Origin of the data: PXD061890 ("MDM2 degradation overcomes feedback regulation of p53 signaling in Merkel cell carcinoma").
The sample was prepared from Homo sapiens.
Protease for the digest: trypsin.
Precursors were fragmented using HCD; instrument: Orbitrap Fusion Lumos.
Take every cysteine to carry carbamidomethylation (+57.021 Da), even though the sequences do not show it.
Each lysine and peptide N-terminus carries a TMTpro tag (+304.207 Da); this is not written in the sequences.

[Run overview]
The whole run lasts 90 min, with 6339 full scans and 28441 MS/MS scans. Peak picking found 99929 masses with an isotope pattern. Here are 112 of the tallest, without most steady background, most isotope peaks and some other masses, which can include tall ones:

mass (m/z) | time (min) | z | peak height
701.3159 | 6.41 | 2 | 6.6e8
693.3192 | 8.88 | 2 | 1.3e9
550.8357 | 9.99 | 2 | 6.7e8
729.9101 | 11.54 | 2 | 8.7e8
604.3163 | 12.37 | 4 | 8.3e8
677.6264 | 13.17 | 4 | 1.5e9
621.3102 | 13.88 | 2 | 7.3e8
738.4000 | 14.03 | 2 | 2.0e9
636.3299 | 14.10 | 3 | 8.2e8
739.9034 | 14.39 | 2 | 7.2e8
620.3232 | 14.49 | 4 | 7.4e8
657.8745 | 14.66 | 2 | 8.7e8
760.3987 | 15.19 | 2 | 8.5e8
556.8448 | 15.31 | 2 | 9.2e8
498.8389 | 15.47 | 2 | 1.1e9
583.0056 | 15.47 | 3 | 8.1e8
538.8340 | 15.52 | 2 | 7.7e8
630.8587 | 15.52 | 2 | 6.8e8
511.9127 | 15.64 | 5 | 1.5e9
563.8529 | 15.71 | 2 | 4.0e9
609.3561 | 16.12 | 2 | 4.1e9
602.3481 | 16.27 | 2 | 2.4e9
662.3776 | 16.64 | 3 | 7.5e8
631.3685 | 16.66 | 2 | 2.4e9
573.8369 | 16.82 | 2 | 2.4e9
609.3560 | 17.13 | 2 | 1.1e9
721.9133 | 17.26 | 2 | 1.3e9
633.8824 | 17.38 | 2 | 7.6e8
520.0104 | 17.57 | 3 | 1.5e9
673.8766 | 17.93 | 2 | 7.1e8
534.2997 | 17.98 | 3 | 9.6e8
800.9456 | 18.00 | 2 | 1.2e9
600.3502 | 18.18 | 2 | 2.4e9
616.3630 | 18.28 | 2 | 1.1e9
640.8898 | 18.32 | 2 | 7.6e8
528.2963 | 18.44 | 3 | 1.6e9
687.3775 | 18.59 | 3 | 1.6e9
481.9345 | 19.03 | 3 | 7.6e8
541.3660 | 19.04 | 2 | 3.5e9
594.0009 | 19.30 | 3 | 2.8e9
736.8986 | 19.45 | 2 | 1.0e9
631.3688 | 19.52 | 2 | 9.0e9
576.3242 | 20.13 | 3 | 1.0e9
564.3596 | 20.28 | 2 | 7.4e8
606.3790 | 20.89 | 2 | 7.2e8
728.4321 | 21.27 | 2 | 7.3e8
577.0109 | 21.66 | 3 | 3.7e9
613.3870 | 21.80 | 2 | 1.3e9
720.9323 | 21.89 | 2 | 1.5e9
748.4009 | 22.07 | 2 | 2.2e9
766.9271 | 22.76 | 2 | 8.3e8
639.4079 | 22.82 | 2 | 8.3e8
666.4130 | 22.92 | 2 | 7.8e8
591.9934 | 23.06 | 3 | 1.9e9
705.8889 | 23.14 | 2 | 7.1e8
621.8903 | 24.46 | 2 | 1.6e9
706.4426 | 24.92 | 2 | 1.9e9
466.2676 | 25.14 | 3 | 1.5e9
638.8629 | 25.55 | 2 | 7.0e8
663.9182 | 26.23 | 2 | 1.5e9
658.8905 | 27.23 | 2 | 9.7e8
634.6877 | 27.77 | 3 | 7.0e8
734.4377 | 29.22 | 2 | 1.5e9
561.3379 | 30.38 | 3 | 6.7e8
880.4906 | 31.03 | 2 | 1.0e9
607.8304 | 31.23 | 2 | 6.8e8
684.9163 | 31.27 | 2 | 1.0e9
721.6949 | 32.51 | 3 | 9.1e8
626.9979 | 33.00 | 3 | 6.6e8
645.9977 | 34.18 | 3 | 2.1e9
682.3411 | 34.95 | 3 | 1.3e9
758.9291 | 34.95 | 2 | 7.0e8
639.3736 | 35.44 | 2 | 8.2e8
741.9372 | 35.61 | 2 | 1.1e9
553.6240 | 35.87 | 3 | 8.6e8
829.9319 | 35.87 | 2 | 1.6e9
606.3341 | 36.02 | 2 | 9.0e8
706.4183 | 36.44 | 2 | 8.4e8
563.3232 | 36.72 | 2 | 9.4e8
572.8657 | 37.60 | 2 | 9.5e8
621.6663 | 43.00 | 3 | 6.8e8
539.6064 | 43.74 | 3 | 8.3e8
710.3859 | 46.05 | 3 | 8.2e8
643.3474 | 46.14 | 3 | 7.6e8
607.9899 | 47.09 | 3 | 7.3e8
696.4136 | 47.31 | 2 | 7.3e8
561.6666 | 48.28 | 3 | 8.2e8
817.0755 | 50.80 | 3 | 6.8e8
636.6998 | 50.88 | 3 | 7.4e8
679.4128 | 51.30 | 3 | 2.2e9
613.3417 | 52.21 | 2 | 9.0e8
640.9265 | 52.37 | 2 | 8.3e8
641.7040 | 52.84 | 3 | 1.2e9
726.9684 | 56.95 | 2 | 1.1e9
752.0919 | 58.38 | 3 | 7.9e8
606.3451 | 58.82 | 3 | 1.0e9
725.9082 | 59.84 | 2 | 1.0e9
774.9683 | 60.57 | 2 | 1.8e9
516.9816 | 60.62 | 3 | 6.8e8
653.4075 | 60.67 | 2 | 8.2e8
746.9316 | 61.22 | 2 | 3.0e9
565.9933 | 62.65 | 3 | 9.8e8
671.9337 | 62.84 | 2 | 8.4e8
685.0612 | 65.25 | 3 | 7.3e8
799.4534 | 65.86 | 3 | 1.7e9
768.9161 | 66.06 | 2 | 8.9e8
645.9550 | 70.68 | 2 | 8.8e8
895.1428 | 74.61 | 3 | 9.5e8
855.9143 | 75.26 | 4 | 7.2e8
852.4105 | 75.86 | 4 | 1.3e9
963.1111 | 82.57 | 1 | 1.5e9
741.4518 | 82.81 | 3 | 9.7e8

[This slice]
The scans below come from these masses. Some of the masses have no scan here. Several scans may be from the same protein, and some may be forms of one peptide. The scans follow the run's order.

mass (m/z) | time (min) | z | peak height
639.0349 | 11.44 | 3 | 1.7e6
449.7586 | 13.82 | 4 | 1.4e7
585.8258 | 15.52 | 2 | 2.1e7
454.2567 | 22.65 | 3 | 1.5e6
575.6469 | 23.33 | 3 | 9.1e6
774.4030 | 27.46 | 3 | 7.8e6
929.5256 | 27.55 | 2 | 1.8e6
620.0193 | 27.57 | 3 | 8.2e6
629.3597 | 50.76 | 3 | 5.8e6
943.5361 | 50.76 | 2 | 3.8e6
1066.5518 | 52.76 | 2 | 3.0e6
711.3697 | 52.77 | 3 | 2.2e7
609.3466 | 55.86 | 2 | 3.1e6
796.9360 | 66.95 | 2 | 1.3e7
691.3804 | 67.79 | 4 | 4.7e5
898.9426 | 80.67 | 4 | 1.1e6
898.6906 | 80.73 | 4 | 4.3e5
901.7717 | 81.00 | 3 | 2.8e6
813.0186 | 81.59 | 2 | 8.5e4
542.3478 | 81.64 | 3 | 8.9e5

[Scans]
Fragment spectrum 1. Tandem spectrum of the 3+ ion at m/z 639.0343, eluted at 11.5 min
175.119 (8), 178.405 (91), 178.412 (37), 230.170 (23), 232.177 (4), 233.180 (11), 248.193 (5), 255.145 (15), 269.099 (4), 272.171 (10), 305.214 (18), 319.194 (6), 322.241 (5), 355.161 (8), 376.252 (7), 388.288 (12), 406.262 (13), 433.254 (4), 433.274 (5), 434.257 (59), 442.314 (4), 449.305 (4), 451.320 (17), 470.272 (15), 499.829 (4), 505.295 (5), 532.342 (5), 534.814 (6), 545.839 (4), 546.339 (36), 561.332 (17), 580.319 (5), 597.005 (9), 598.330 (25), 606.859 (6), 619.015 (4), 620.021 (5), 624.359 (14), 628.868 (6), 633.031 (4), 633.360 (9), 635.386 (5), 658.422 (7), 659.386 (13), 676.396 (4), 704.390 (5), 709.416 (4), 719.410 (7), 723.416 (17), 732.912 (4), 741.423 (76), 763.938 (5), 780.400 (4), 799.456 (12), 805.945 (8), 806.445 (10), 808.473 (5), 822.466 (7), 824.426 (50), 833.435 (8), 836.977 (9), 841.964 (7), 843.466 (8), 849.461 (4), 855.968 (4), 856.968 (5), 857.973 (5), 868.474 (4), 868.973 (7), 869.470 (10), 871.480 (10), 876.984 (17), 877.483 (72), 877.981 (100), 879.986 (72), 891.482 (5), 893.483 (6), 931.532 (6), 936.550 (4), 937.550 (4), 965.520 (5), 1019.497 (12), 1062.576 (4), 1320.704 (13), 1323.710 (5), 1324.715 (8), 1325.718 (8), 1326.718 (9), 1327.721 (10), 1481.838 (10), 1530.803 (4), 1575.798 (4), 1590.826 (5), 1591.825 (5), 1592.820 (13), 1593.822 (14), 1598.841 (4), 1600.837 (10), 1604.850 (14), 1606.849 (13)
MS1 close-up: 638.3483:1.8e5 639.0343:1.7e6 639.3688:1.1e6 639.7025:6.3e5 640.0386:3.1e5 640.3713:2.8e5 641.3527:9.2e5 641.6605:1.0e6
Match: EPQKPEQPTPR
Reliability: 99%
Ions assigned: 175.12 y1, 255.15 y2-NH3, 272.17 y2, 305.21 whole tag, 355.16 internal PEQ, 406.26 a1, 434.26 b1, 470.27 y4, 546.34 b4^2, 580.32 y5-H2O, 598.33 y5, 628.87 y8^2, 633.03 prec-H2O^3, 633.36 prec-NH3^3, 658.42 internal PQK, 659.39 b6^2, 723.42 b7^2, 732.91 y10-NH3^2, 741.42 y10^2, 822.47 b9^2, 824.43 y7, 1481.84 y10

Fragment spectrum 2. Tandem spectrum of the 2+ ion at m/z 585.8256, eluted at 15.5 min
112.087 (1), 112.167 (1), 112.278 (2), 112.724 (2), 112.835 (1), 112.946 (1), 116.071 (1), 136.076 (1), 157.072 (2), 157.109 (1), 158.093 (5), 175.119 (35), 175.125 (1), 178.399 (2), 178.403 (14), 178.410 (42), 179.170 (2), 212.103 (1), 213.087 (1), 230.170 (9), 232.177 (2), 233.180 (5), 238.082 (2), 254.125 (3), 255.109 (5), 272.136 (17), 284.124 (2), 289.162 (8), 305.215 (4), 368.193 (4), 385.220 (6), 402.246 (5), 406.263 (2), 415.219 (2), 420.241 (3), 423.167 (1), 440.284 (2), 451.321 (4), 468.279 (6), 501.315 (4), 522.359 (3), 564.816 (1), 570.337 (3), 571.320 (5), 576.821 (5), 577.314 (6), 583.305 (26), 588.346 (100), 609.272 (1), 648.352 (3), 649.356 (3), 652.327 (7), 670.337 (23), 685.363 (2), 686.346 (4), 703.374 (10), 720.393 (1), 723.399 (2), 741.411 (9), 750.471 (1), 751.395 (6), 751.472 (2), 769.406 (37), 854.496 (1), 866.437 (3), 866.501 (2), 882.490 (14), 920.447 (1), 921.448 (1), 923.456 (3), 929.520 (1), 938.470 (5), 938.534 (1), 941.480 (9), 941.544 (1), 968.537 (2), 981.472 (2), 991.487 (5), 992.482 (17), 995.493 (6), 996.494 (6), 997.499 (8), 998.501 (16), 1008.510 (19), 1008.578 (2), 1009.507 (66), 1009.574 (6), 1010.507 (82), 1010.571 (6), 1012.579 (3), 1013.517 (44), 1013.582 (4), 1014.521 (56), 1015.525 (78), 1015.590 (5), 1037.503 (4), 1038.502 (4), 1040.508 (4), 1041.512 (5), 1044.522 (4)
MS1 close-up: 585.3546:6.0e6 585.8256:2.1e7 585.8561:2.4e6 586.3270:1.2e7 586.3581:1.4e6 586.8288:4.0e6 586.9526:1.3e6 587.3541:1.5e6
Match: YDSVINR
Reliability: 99%
Ions assigned: 112.09 immonium R-NH3, 136.08 immonium Y, 157.11 y1-H2O, 158.09 y1-NH3, 175.12 y1, 272.14 y2-NH3, 289.16 y2, 305.22 whole tag, 385.22 y3-NH3, 402.25 y3, 415.22 internal DSVI, 440.28 a1, 468.28 b1, 501.32 y4, 570.34 y5-H2O, 571.32 y5-NH3, 576.82 prec-H2O^2, 577.31 prec-NH3^2, 583.31 b2, 588.35 y5, 652.33 b3-H2O, 670.34 b3, 685.36 y6-H2O, 686.35 y6-NH3, 703.37 y6, 741.41 a4, 751.40 b4-H2O, 769.41 b4, 854.50 a5, 882.49 b5

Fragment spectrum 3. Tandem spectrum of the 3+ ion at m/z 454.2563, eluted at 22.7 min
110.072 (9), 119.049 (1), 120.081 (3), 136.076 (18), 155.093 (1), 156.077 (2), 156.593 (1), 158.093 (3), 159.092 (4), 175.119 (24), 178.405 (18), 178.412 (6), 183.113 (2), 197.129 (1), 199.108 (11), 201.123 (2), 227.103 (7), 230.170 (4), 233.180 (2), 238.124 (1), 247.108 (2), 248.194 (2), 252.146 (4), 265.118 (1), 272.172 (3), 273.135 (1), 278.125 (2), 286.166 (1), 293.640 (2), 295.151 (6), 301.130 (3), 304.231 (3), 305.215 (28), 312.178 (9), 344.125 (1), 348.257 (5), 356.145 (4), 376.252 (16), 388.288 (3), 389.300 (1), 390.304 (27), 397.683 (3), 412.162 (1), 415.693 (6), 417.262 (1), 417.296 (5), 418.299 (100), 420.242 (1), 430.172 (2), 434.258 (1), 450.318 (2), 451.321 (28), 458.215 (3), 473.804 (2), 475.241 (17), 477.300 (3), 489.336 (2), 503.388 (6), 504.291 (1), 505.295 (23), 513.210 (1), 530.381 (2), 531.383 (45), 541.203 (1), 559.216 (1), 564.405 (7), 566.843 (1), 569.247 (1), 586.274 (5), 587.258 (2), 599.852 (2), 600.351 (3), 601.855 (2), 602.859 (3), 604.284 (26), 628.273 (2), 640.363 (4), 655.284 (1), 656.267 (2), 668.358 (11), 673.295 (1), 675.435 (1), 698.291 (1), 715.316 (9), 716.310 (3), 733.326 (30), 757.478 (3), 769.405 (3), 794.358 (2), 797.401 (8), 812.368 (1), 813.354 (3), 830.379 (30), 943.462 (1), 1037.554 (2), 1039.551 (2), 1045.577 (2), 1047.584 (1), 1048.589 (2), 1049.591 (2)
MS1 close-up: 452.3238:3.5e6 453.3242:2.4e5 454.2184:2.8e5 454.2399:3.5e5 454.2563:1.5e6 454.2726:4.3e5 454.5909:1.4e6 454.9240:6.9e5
Match: LLPEEYHR
Reliability: 99%
Ions assigned: 110.07 immonium H, 136.08 immonium Y, 156.59 y2^2, 158.09 y1-NH3, 175.12 y1, 199.11 internal PE-CO, 227.10 internal PE, 238.12 y3^2, 273.14 internal YH-CO, 293.64 y4-H2O^2, 295.15 y2-NH3, 301.13 internal YH, 305.22 whole tag, 312.18 y2, 356.15 internal PEE, 390.30 a1, 412.16 internal EYH-H2O, 415.69 y6^2, 418.30 b1, 430.17 internal EYH, 458.22 y3-NH3, 475.24 y3, 503.39 a2, 531.38 b2, 559.22 internal EEYH, 586.27 y4-H2O, 587.26 y4-NH3, 604.28 y4, 656.27 internal PEEYH, 715.32 y5-H2O, 733.33 y5, 757.48 b4, 812.37 y6-H2O, 813.35 y6-NH3, 830.38 y6, 943.46 y7, 1049.59 b6

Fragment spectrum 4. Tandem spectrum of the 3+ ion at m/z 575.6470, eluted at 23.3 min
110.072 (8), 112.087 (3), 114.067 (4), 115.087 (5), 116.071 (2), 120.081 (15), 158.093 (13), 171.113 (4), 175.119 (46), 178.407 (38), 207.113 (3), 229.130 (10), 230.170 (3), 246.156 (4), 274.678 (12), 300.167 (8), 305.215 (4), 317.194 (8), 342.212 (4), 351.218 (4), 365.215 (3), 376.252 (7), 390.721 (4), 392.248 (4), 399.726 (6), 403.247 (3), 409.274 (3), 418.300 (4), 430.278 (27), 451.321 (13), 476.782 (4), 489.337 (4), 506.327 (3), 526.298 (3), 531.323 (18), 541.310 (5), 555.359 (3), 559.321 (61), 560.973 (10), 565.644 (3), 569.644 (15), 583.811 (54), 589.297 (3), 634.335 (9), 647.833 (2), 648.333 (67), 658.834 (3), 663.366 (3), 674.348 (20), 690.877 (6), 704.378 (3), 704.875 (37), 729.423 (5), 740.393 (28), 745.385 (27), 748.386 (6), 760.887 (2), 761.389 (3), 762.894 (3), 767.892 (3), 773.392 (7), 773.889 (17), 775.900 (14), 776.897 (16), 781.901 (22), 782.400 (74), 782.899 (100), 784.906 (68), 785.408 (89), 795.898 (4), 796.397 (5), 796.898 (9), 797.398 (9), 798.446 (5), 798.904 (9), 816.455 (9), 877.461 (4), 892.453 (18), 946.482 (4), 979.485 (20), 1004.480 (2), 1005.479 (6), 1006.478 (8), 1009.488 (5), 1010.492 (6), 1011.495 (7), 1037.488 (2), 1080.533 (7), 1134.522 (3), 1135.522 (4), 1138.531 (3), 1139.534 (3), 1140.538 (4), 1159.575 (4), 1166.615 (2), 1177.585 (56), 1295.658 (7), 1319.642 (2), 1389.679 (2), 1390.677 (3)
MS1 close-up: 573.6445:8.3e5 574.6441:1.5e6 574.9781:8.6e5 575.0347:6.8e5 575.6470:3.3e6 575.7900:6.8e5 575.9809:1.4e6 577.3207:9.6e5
Match: SRPTSFADELAAR
Reliability: 99%
Ions assigned: 112.09 immonium R-NH3, 120.08 immonium F, 158.09 y1-NH3, 175.12 y1, 229.13 y2-NH3, 246.16 y2, 274.68 b2^2, 300.17 y3-NH3, 305.22 whole tag, 317.19 y3, 365.22 b4-NH3^2, 392.25 b1, 430.28 y4, 526.30 b7^2, 531.32 b2-NH3, 541.31 y5-H2O, 559.32 y5, 569.64 prec-H2O^3, 583.81 b8^2, 589.30 y11^2, 648.33 b9^2, 658.83 y12-NH3^2, 674.35 y6, 704.88 b10^2, 729.42 b4-NH3, 740.39 b11^2, 745.39 y7, 816.46 b5-NH3, 892.45 y8, 979.49 y9, 1080.53 y10, 1159.58 y11-H2O, 1166.62 b8, 1177.59 y11, 1295.66 b9

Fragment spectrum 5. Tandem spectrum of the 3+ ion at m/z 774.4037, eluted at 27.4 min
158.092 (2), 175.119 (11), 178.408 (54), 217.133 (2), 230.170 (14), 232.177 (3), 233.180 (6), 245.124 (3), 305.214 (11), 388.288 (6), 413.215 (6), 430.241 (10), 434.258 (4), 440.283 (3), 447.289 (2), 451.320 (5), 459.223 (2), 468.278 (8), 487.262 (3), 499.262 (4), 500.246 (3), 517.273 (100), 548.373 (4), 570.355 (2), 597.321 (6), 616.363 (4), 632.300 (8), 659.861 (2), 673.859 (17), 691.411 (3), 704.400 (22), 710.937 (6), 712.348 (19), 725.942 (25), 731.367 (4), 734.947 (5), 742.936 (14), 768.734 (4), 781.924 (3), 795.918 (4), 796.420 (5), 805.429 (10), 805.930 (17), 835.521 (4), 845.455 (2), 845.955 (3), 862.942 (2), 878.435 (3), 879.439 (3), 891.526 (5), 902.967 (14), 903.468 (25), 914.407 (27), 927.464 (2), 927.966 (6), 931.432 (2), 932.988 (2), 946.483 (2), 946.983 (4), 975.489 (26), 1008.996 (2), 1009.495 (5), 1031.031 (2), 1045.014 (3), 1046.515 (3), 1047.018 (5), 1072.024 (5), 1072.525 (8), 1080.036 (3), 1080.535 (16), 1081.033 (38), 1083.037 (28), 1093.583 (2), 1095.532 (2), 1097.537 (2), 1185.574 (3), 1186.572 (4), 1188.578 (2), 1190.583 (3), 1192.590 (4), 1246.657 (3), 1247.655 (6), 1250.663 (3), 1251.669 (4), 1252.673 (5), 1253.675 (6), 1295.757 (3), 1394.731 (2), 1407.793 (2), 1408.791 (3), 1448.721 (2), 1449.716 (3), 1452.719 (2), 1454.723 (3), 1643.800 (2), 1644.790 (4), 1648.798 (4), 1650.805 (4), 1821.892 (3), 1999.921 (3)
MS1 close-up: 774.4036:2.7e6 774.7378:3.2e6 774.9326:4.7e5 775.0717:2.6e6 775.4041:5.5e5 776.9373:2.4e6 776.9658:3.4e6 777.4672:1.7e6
Match: YEDSDKPFVDSPASR
Reliability: 99%
Ions assigned: 158.09 y1-NH3, 175.12 y1, 245.12 y2-NH3, 305.21 whole tag, 413.22 y4-NH3, 430.24 y4, 440.28 a1, 459.22 internal PFVD, 468.28 b1, 499.26 y5-H2O, 500.25 y5-NH3, 517.27 y5, 597.32 b2, 632.30 y6, 673.86 b6^2, 704.40 y10^2, 712.35 b3, 731.37 y7, 795.92 b8^2, 796.42 y12-H2O^2, 805.43 y12^2, 805.93 y12^2 iso1, 845.46 b9^2, 845.96 b9^2 iso1, 862.94 y13^2, 878.44 y8, 879.44 y8 iso1, 902.97 b10^2, 903.47 b10^2 iso1, 914.41 b5, 927.46 y14^2, 946.48 b11^2, 975.49 y9, 1407.79 y10, 1408.79 y10 iso1

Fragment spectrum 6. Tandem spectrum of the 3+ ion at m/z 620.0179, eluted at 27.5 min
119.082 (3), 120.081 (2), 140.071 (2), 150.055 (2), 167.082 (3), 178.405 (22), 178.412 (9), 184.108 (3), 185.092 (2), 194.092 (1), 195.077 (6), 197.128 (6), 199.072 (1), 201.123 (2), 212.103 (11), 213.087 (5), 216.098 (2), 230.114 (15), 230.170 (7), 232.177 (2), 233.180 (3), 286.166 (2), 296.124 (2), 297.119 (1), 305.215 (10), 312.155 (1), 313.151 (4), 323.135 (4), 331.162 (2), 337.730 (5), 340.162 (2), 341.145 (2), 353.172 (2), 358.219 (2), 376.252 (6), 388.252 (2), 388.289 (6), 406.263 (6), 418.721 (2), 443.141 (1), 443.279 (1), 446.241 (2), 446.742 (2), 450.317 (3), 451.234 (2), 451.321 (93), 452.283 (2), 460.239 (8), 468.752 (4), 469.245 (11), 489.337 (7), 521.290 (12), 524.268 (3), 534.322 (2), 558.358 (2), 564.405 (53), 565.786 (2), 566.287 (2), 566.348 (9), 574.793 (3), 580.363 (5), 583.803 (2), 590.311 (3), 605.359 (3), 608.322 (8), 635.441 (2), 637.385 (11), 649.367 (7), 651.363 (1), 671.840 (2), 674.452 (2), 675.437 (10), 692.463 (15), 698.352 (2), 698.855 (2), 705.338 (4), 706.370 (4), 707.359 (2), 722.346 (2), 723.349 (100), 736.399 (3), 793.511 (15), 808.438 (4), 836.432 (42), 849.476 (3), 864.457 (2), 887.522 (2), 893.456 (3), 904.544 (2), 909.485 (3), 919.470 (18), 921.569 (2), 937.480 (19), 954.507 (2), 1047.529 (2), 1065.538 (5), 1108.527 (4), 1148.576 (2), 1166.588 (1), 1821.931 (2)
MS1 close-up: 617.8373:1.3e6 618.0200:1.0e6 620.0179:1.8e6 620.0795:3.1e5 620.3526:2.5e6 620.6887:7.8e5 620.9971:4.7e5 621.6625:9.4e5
Match: TDSDLTQTQLK
Reliability: 99%
Ions assigned: 212.10 internal TQ-H2O, 230.11 internal TQ, 305.22 whole tag, 313.15 internal TQT-H2O, 331.16 internal TQT, 388.25 y4-H2O^2, 406.26 b1, 451.32 y1, 452.28 y5-H2O^2, 521.29 b2, 564.41 y2, 590.31 b3-H2O, 608.32 b3, 674.45 y3-H2O, 675.44 y3-NH3, 692.46 y3, 705.34 b4-H2O, 723.35 b4, 793.51 y4, 808.44 a5, 836.43 b5, 904.54 y5-NH3, 909.49 a6, 919.47 b6-H2O, 921.57 y5, 937.48 b6, 1047.53 b7-H2O, 1065.54 b7, 1148.58 b8-H2O, 1166.59 b8

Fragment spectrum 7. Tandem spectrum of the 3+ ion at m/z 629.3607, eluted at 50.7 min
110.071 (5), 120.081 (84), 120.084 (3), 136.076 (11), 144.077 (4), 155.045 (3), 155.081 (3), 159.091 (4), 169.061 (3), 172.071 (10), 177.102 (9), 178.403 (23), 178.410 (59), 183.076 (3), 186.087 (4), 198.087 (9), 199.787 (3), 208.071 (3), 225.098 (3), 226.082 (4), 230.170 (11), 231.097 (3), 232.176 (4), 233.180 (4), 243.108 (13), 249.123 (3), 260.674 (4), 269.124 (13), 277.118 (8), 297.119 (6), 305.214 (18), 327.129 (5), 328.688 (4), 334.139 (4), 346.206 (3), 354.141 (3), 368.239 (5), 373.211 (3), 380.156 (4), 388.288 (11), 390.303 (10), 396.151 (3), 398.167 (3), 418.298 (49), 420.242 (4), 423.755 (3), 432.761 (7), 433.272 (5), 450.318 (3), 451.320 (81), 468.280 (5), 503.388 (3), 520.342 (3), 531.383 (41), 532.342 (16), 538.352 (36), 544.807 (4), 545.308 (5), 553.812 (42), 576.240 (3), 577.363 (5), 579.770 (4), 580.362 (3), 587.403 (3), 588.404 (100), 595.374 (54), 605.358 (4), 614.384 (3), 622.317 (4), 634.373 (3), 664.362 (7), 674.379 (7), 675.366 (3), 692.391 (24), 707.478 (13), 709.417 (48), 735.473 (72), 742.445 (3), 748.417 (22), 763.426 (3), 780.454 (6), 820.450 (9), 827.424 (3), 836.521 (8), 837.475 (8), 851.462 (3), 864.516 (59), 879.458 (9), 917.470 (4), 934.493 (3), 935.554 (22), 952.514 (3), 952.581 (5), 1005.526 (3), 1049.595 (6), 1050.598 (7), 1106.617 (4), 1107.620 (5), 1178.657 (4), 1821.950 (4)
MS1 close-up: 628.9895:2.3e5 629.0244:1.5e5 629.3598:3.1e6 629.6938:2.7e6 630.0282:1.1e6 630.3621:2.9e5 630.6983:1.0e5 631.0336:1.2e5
Match: LLGFEANGANGSK
Reliability: 99%
Ions assigned: 120.08 immonium F, 144.08 internal NG-CO, 172.07 internal NG, 186.09 internal AN, 243.11 internal ANG, 249.12 internal FE-CO, 260.67 y2-H2O^2, 277.12 internal FE, 305.21 whole tag, 334.14 internal GFE, 346.21 y4-H2O^2, 390.30 a1, 418.30 b1, 451.32 y1, 503.39 a2, 520.34 y2-H2O, 531.38 b2, 538.35 y2, 577.36 y3-H2O, 588.40 b3, 595.37 y3, 692.39 y4-NH3, 707.48 a4, 709.42 y4, 735.47 b4, 763.43 y5-NH3, 780.45 y5, 820.45 y6-NH3, 836.52 a5, 837.48 y6, 864.52 b5, 934.49 y7-NH3, 935.55 b6, 1005.53 y8-NH3, 1049.60 b7, 1050.60 b7 iso1, 1106.62 b8, 1107.62 b8 iso1

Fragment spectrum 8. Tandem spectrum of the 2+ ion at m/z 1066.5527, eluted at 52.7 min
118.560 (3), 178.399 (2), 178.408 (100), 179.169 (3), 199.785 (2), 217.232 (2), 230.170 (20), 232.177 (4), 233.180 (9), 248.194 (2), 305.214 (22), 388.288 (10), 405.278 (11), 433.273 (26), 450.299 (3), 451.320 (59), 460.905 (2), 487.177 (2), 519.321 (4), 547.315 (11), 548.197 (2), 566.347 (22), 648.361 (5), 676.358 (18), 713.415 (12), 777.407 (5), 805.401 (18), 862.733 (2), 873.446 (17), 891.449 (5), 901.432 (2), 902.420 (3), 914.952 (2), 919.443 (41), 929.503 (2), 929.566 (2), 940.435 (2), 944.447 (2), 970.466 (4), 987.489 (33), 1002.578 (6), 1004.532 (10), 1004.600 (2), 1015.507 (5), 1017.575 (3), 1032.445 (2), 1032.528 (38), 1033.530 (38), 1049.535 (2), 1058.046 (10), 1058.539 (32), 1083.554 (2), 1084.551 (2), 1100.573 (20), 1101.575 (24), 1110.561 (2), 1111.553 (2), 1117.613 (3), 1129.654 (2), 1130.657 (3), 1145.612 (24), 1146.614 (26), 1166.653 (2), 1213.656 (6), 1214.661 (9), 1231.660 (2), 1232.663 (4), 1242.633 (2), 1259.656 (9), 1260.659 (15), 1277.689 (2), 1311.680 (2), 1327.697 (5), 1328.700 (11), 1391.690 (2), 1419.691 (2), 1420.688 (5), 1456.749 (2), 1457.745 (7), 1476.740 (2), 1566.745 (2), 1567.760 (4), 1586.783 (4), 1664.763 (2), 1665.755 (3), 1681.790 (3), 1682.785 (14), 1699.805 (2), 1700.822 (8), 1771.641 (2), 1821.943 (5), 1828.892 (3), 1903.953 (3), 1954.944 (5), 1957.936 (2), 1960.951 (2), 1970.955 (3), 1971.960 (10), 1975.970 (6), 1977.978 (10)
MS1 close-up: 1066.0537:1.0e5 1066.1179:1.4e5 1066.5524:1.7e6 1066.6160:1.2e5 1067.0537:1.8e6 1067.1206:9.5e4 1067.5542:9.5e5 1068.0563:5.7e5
Match: QNEENILNCFDK
Reliability: 99%
Ions assigned: 305.21 whole tag, 405.28 a1, 433.27 b1, 451.32 y1, 487.18 internal NEEN, 519.32 a2, 547.32 b2, 566.35 y2, 648.36 a3, 676.36 b3, 713.42 y3, 777.41 a4, 805.40 b4, 873.45 y4, 891.45 a5, 901.43 b5-H2O, 902.42 b5-NH3, 919.44 b5, 970.47 y5-NH3, 987.49 y5, 1004.53 a6, 1015.51 b6-NH3, 1032.53 b6, 1033.53 b6 iso1, 1058.05 prec-NH3^2, 1083.55 y6-NH3, 1084.55 y6-NH3 iso1, 1100.57 y6, 1101.58 y6 iso1, 1117.61 a7, 1145.61 b7, 1146.61 b7 iso1, 1213.66 y7, 1231.66 a8, 1242.63 b8-NH3, 1259.66 b8, 1260.66 b8 iso1, 1327.70 y8, 1391.69 a9, 1419.69 b9, 1456.75 y9, 1566.75 b10, 1664.76 b11-NH3, 1665.76 b11-NH3 iso1, 1681.79 b11

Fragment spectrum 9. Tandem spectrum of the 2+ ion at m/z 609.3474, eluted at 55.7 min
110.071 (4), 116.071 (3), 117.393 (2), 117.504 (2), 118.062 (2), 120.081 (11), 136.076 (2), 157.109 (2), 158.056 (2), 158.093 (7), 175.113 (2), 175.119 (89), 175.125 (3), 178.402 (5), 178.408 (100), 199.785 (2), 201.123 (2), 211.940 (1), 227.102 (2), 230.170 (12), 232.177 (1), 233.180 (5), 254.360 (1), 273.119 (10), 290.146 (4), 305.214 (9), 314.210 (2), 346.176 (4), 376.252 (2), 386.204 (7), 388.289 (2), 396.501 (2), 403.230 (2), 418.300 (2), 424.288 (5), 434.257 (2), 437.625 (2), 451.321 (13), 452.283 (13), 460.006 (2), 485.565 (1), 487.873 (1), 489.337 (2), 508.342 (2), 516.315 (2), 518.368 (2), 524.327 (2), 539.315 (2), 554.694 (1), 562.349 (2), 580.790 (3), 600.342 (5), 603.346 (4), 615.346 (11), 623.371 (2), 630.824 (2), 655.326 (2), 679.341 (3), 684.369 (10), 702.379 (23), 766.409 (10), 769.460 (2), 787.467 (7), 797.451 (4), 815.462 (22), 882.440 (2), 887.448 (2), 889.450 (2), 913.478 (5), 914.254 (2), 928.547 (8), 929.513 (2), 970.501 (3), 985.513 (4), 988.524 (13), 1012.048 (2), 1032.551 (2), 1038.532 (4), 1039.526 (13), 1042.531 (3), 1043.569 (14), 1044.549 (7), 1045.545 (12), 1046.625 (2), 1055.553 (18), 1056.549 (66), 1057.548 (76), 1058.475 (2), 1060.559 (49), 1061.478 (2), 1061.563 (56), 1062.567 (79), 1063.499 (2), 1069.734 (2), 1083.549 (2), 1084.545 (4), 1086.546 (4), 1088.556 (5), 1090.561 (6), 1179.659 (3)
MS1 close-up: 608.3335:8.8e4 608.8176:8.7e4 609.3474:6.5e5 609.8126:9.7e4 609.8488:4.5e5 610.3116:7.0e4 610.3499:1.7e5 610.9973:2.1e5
Match: FYSLLDR
Reliability: 99%
Ions assigned: 120.08 immonium F, 136.08 immonium Y, 157.11 y1-H2O, 158.09 y1-NH3, 175.12 y1, 273.12 y2-NH3, 290.15 y2, 305.21 whole tag, 314.21 internal SLL, 386.20 y3-NH3, 403.23 y3, 424.29 a1, 452.28 b1, 516.32 y4, 600.34 prec-H2O^2, 603.35 y5, 615.35 b2, 684.37 b3-H2O, 702.38 b3, 766.41 y6, 787.47 a4, 797.45 b4-H2O, 815.46 b4, 928.55 b5, 1043.57 b6

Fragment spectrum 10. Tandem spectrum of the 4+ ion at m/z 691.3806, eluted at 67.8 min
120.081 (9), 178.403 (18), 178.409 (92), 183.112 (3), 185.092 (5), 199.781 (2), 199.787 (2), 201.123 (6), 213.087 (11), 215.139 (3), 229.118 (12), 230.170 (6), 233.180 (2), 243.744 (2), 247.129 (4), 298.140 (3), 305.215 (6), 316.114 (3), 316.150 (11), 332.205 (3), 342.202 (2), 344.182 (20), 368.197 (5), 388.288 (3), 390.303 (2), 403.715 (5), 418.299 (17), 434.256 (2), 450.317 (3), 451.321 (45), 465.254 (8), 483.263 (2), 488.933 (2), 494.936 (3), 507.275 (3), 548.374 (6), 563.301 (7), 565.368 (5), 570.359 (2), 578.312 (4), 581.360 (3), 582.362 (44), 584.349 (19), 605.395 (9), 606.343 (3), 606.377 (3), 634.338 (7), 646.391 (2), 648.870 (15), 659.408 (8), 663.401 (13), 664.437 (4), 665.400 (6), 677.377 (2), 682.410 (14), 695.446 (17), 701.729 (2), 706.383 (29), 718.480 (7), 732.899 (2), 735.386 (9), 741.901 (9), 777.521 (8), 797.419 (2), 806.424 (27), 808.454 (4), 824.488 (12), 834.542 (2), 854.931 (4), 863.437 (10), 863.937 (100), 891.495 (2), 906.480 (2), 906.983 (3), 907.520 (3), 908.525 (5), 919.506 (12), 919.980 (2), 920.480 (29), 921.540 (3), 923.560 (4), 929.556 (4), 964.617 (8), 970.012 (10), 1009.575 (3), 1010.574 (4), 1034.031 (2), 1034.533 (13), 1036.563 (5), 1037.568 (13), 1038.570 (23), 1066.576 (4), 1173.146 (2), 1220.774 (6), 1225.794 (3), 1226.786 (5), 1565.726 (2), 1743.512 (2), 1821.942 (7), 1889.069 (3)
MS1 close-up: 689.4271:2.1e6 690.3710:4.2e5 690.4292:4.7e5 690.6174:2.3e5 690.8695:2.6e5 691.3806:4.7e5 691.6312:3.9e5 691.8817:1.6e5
Match: EEATKEDAEDIVEIMK
Reliability: 99%
Ions assigned: 201.12 internal DI-CO, 229.12 internal DI, 305.22 whole tag, 316.11 internal EDA, 342.20 internal IVE, 434.26 b1, 451.32 y1, 563.30 b2, 582.36 y2, 584.35 b5^2, 606.34 a3, 634.34 b3, 648.87 b6^2, 663.40 internal TKE, 677.38 internal KED, 695.45 y3, 706.38 b7^2, 732.90 b8-H2O^2, 735.39 b4, 741.90 b8^2, 797.42 b9-H2O^2, 806.42 b9^2, 824.49 y4, 854.93 b10-H2O^2, 863.94 b10^2, 920.48 b11^2, 923.56 y5, 970.01 b12^2, 1034.53 b13^2, 1821.94 b11-H2O
Looks chimeric with: IFVLGPK (2+, m/z 691.46): 548.37 y2, 565.37 b2, 605.40 y3, 664.44 b3, 718.48 y4, 777.52 b4, 834.54 b5, 964.62 y6

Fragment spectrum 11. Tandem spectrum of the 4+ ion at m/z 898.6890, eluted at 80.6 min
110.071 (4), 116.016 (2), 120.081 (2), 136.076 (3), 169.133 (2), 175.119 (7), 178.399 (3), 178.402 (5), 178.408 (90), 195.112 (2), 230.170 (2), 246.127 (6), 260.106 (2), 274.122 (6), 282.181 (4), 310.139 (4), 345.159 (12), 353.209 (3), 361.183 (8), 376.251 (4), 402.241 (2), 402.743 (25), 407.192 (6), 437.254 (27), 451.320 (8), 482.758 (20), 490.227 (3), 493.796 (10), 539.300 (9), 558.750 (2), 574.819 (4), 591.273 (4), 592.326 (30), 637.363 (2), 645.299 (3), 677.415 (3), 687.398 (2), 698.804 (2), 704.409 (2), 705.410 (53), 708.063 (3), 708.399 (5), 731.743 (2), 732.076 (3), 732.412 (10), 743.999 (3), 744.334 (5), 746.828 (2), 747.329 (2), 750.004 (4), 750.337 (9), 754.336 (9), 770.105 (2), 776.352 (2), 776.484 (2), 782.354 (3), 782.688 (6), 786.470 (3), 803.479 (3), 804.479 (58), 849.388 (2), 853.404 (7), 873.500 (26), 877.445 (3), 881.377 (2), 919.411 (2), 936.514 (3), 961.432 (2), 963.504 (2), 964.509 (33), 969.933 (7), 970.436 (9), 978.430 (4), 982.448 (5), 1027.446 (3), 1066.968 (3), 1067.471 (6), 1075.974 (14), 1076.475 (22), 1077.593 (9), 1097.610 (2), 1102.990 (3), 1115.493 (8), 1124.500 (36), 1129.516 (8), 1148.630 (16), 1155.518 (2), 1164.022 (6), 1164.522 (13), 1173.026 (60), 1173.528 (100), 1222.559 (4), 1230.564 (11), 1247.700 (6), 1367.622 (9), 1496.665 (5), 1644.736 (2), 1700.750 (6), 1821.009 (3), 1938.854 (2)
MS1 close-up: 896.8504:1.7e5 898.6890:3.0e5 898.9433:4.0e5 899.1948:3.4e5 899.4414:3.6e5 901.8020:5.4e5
Match: ASEIVCLAVPPPDTHGFEHTFEVYTEGER
Reliability: 99%
Ions assigned: 110.07 immonium H, 120.08 immonium F, 136.08 immonium Y, 175.12 y1, 195.11 internal PP, 246.13 internal CL-CO, 260.11 internal VC, 274.12 internal CL, 310.14 internal PPD, 345.16 internal CLA, 361.18 y3, 376.25 b1, 407.19 internal PPPD, 490.23 y4, 591.27 y5, 592.33 b3, 645.30 internal PPPDTH, 677.42 a4, 687.40 b4-H2O, 705.41 b4, 750.00 y19^3, 750.34 y19^3 iso1, 754.34 y6, 776.48 a5, 782.35 y20^3, 782.69 y20^3 iso1, 786.47 b5-H2O, 804.48 b5, 853.40 y7, 919.41 y15^2, 936.51 a6, 964.51 b6, 969.93 y16^2, 970.44 y16^2 iso1, 982.45 y8, 1027.45 y17^2, 1066.97 y18-H2O^2, 1067.47 y18-H2O^2 iso1, 1075.97 y18^2, 1076.48 y18^2 iso1, 1077.59 b7, 1115.49 y19-H2O^2, 1124.50 y19^2, 1129.52 y9, 1148.63 b8, 1164.02 y20-H2O^2, 1164.52 y20-NH3^2, 1173.03 y20^2, 1173.53 y20^2 iso1, 1222.56 y21^2, 1230.56 y10, 1247.70 b9, 1367.62 y11, 1496.67 y12, 1700.75 y14, 1938.85 y16

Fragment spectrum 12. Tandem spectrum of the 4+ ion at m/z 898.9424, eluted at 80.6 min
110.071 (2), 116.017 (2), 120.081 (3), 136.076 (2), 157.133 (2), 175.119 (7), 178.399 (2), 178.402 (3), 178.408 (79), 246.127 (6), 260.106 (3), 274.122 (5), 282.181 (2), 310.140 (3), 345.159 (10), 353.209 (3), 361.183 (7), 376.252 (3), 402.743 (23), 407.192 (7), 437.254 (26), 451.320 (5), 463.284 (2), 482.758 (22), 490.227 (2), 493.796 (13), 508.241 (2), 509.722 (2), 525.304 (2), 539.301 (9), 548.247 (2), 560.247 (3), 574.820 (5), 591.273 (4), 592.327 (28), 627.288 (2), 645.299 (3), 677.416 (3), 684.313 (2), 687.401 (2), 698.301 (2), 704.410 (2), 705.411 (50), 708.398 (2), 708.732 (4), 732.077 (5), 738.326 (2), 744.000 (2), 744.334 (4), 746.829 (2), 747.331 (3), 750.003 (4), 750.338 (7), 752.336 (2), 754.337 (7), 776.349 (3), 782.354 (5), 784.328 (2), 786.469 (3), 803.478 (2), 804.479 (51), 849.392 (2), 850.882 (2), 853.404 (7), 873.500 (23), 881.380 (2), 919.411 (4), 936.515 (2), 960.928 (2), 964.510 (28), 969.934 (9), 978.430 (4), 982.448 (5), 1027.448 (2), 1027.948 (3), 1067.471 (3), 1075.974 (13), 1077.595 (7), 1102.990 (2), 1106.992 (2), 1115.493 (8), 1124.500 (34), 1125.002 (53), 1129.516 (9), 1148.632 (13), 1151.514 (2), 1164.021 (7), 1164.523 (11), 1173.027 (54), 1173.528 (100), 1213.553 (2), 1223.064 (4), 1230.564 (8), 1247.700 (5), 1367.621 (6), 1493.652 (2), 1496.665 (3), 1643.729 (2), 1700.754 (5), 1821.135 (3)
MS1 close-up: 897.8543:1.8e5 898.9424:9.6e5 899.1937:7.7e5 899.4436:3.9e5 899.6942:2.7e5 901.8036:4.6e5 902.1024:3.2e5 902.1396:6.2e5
Match: ASEIVCLAVPPPDTHGFEHTFEVYTEGER picked at isotope +1
Reliability: 99%
Ions assigned: 110.07 immonium H, 120.08 immonium F, 136.08 immonium Y, 175.12 y1, 246.13 internal CL-CO, 260.11 internal VC, 274.12 internal CL, 310.14 internal PPD, 345.16 internal CLA, 361.18 y3, 376.25 b1, 407.19 internal PPPD, 463.28 b2, 490.23 y4, 508.24 internal PPPDT, 548.25 internal PPDTH, 591.27 y5, 592.33 b3, 645.30 internal PPPDTH, 677.42 a4, 684.31 y11^2, 687.40 b4-H2O, 705.41 b4, 750.00 y19^3, 750.34 y19^3 iso1, 754.34 y6, 782.35 y20^3, 786.47 b5-H2O, 804.48 b5, 850.88 y14^2, 853.40 y7, 919.41 y15^2, 936.52 a6, 960.93 y16-H2O^2, 964.51 b6, 969.93 y16^2, 982.45 y8, 1027.45 y17^2, 1027.95 y17^2 iso1, 1075.97 y18^2, 1077.60 b7, 1115.49 y19-H2O^2, 1124.50 y19^2, 1125.00 y19^2 iso1, 1129.52 y9, 1148.63 b8, 1164.02 y20-H2O^2, 1164.52 y20-NH3^2, 1173.03 y20^2, 1173.53 y20^2 iso1, 1230.56 y10, 1247.70 b9, 1367.62 y11, 1496.67 y12, 1643.73 y13, 1700.75 y14

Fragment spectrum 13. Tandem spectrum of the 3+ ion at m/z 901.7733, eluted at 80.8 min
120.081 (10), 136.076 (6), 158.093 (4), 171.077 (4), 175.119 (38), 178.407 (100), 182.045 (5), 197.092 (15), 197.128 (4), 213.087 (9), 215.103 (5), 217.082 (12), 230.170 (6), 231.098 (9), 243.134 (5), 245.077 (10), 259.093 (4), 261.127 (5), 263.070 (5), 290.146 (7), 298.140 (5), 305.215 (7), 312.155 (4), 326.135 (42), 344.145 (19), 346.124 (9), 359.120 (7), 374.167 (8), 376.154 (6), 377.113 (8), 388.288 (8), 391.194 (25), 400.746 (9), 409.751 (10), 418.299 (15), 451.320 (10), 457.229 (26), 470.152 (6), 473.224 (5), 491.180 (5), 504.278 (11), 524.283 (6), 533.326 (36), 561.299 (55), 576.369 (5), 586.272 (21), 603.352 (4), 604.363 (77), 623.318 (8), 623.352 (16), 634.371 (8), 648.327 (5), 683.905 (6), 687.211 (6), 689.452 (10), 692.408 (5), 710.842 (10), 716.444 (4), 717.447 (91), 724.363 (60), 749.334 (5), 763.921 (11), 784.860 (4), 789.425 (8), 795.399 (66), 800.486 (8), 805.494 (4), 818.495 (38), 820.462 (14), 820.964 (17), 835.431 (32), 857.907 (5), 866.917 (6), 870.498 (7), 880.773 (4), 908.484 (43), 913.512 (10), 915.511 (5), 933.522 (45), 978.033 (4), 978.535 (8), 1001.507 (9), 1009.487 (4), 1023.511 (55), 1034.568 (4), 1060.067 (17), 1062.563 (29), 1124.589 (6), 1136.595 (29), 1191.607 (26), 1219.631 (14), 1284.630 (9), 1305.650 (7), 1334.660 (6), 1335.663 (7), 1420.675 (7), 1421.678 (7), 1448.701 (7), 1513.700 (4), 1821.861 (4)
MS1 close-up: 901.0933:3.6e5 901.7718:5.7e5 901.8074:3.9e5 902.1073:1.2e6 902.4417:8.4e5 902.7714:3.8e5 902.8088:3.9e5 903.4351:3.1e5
Match: LDAITDEENDM(ox)LDLAYGLTDR
Reliability: 99%
Ions assigned: 136.08 immonium Y, 158.09 y1-NH3, 175.12 y1, 217.08 internal TD, 231.10 internal EE-CO, 245.08 internal DE, 259.09 internal EE, 261.13 internal M(ox)L, 263.07 internal DM(ox), 290.15 y2, 305.22 whole tag, 346.12 internal TDE, 359.12 internal END, 374.17 y3-NH3, 376.15 internal DM(ox)L, 377.11 internal NDM(ox), 391.19 y3, 418.30 b1, 491.18 internal DM(ox)LD, 504.28 y4, 533.33 b2, 561.30 y5, 576.37 a3, 604.36 b3, 689.45 a4, 717.45 b4, 724.36 y6, 795.40 y7, 800.49 b5-H2O, 818.50 b5, 908.48 y8, 915.51 b6-H2O, 933.52 b6, 1023.51 y9, 1034.57 a7, 1062.56 b7, 1136.60 y10, 1191.61 b8, 1219.63 y11-CH4SO, 1305.65 b9, 1334.66 y12-CH4SO, 1335.66 y12-CH4SO iso1, 1420.68 b10, 1421.68 b10 iso1, 1448.70 y13-CH4SO

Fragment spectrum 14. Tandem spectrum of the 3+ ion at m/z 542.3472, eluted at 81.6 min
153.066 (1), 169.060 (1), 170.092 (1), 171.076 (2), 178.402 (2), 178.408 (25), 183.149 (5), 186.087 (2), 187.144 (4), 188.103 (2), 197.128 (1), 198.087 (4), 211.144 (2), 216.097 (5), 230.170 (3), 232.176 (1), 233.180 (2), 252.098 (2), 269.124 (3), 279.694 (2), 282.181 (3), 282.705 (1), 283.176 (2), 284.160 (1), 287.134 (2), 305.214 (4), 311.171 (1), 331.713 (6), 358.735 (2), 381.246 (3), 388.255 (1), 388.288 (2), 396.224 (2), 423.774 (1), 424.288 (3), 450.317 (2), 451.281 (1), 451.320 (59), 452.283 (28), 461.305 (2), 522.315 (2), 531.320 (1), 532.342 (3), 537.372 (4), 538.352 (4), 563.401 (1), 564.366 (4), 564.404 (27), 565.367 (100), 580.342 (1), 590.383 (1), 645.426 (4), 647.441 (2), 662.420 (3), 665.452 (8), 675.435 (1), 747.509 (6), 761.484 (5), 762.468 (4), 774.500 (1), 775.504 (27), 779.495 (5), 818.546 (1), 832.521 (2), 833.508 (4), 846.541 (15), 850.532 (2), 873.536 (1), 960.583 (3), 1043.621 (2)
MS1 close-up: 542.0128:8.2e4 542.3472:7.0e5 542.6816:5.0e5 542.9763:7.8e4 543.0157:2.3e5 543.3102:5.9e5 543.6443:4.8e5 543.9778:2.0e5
Match: FLPLANTLK
Reliability: 99%
Ions assigned: 183.15 internal LP-CO, 186.09 internal AN, 188.10 internal NT-CO, 198.09 internal NT-H2O, 211.14 internal LP, 216.10 internal NT, 269.12 internal ANT-H2O, 282.18 internal PLA, 282.71 y2^2, 287.13 internal ANT, 305.21 whole tag, 381.25 y4-H2O^2, 396.22 internal PLAN, 424.29 a1, 451.32 y1, 452.28 b1, 537.37 a2, 564.40 y2, 565.37 b2, 647.44 y3-H2O, 662.42 b3, 665.45 y3, 747.51 a4, 761.48 y4-H2O, 762.47 y4-NH3, 775.50 b4, 779.50 y4, 818.55 a5, 832.52 y5-H2O, 833.51 y5-NH3, 846.54 b5, 850.53 y5, 960.58 b6, 1043.62 b7-H2O

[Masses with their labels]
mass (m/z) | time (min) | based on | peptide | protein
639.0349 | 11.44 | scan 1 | EPQKPEQPTPR | WASHC2A (or a close relative)
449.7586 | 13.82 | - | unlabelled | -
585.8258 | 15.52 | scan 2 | YDSVINR | PCF11
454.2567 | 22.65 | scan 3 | LLPEEYHR | RRP12
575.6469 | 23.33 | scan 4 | SRPTSFADELAAR | WASHC2A (or a close relative)
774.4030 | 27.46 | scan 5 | YEDSDKPFVDSPASR | PCF11
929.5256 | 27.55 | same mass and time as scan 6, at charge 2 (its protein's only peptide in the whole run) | TDSDLTQTQLK | ANGEL2 (rests on one peptide)
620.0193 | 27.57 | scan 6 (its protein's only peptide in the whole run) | TDSDLTQTQLK | ANGEL2 (rests on one peptide)
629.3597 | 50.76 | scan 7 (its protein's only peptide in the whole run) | LLGFEANGANGSK | IRF2BP2 (rests on one peptide)
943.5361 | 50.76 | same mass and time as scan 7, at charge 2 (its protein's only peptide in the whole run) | LLGFEANGANGSK | IRF2BP2 (rests on one peptide)
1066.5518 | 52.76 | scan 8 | QNEENILNCFDK | PRPF39
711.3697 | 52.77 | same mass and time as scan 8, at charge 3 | QNEENILNCFDK | PRPF39
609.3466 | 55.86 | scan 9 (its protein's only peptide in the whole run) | FYSLLDR | OPHN1 (rests on one peptide)
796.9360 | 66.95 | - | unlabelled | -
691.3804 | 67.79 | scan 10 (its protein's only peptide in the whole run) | EEATKEDAEDIVEIMK | MCM8 (rests on one peptide)
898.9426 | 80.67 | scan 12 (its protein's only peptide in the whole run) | ASEIVCLAVPPPDTHGFEHTFEVYTEGER picked at isotope +1 | ARAP1 (rests on one peptide)
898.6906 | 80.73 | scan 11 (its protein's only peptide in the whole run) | ASEIVCLAVPPPDTHGFEHTFEVYTEGER | ARAP1 (rests on one peptide)
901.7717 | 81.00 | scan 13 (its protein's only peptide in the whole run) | LDAITDEENDM(ox)LDLAYGLTDR | FDX1 (rests on one peptide)
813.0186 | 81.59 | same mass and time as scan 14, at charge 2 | FLPLANTLK | RRP12
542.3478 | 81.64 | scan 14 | FLPLANTLK | RRP12

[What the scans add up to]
- Scans 1 and 4: 2 peptides of WASH complex subunit 2A (WASHC2A, Q641Q2). These scans cover residues 284-296 and 429-439 of its 1341 residues. Each could also come from a close relative.
- Scans 2 and 5: 2 peptides of Pre-mRNA cleavage complex 2 protein Pcf11 (PCF11, O94913). These scans cover residues 718-732 and 1330-1336 of its 1555 residues.
- Scans 3 and 14: 2 peptides of RRP12-like protein (RRP12, Q5JTH9). These scans cover residues 589-597 and 1023-1030 of its 1297 residues.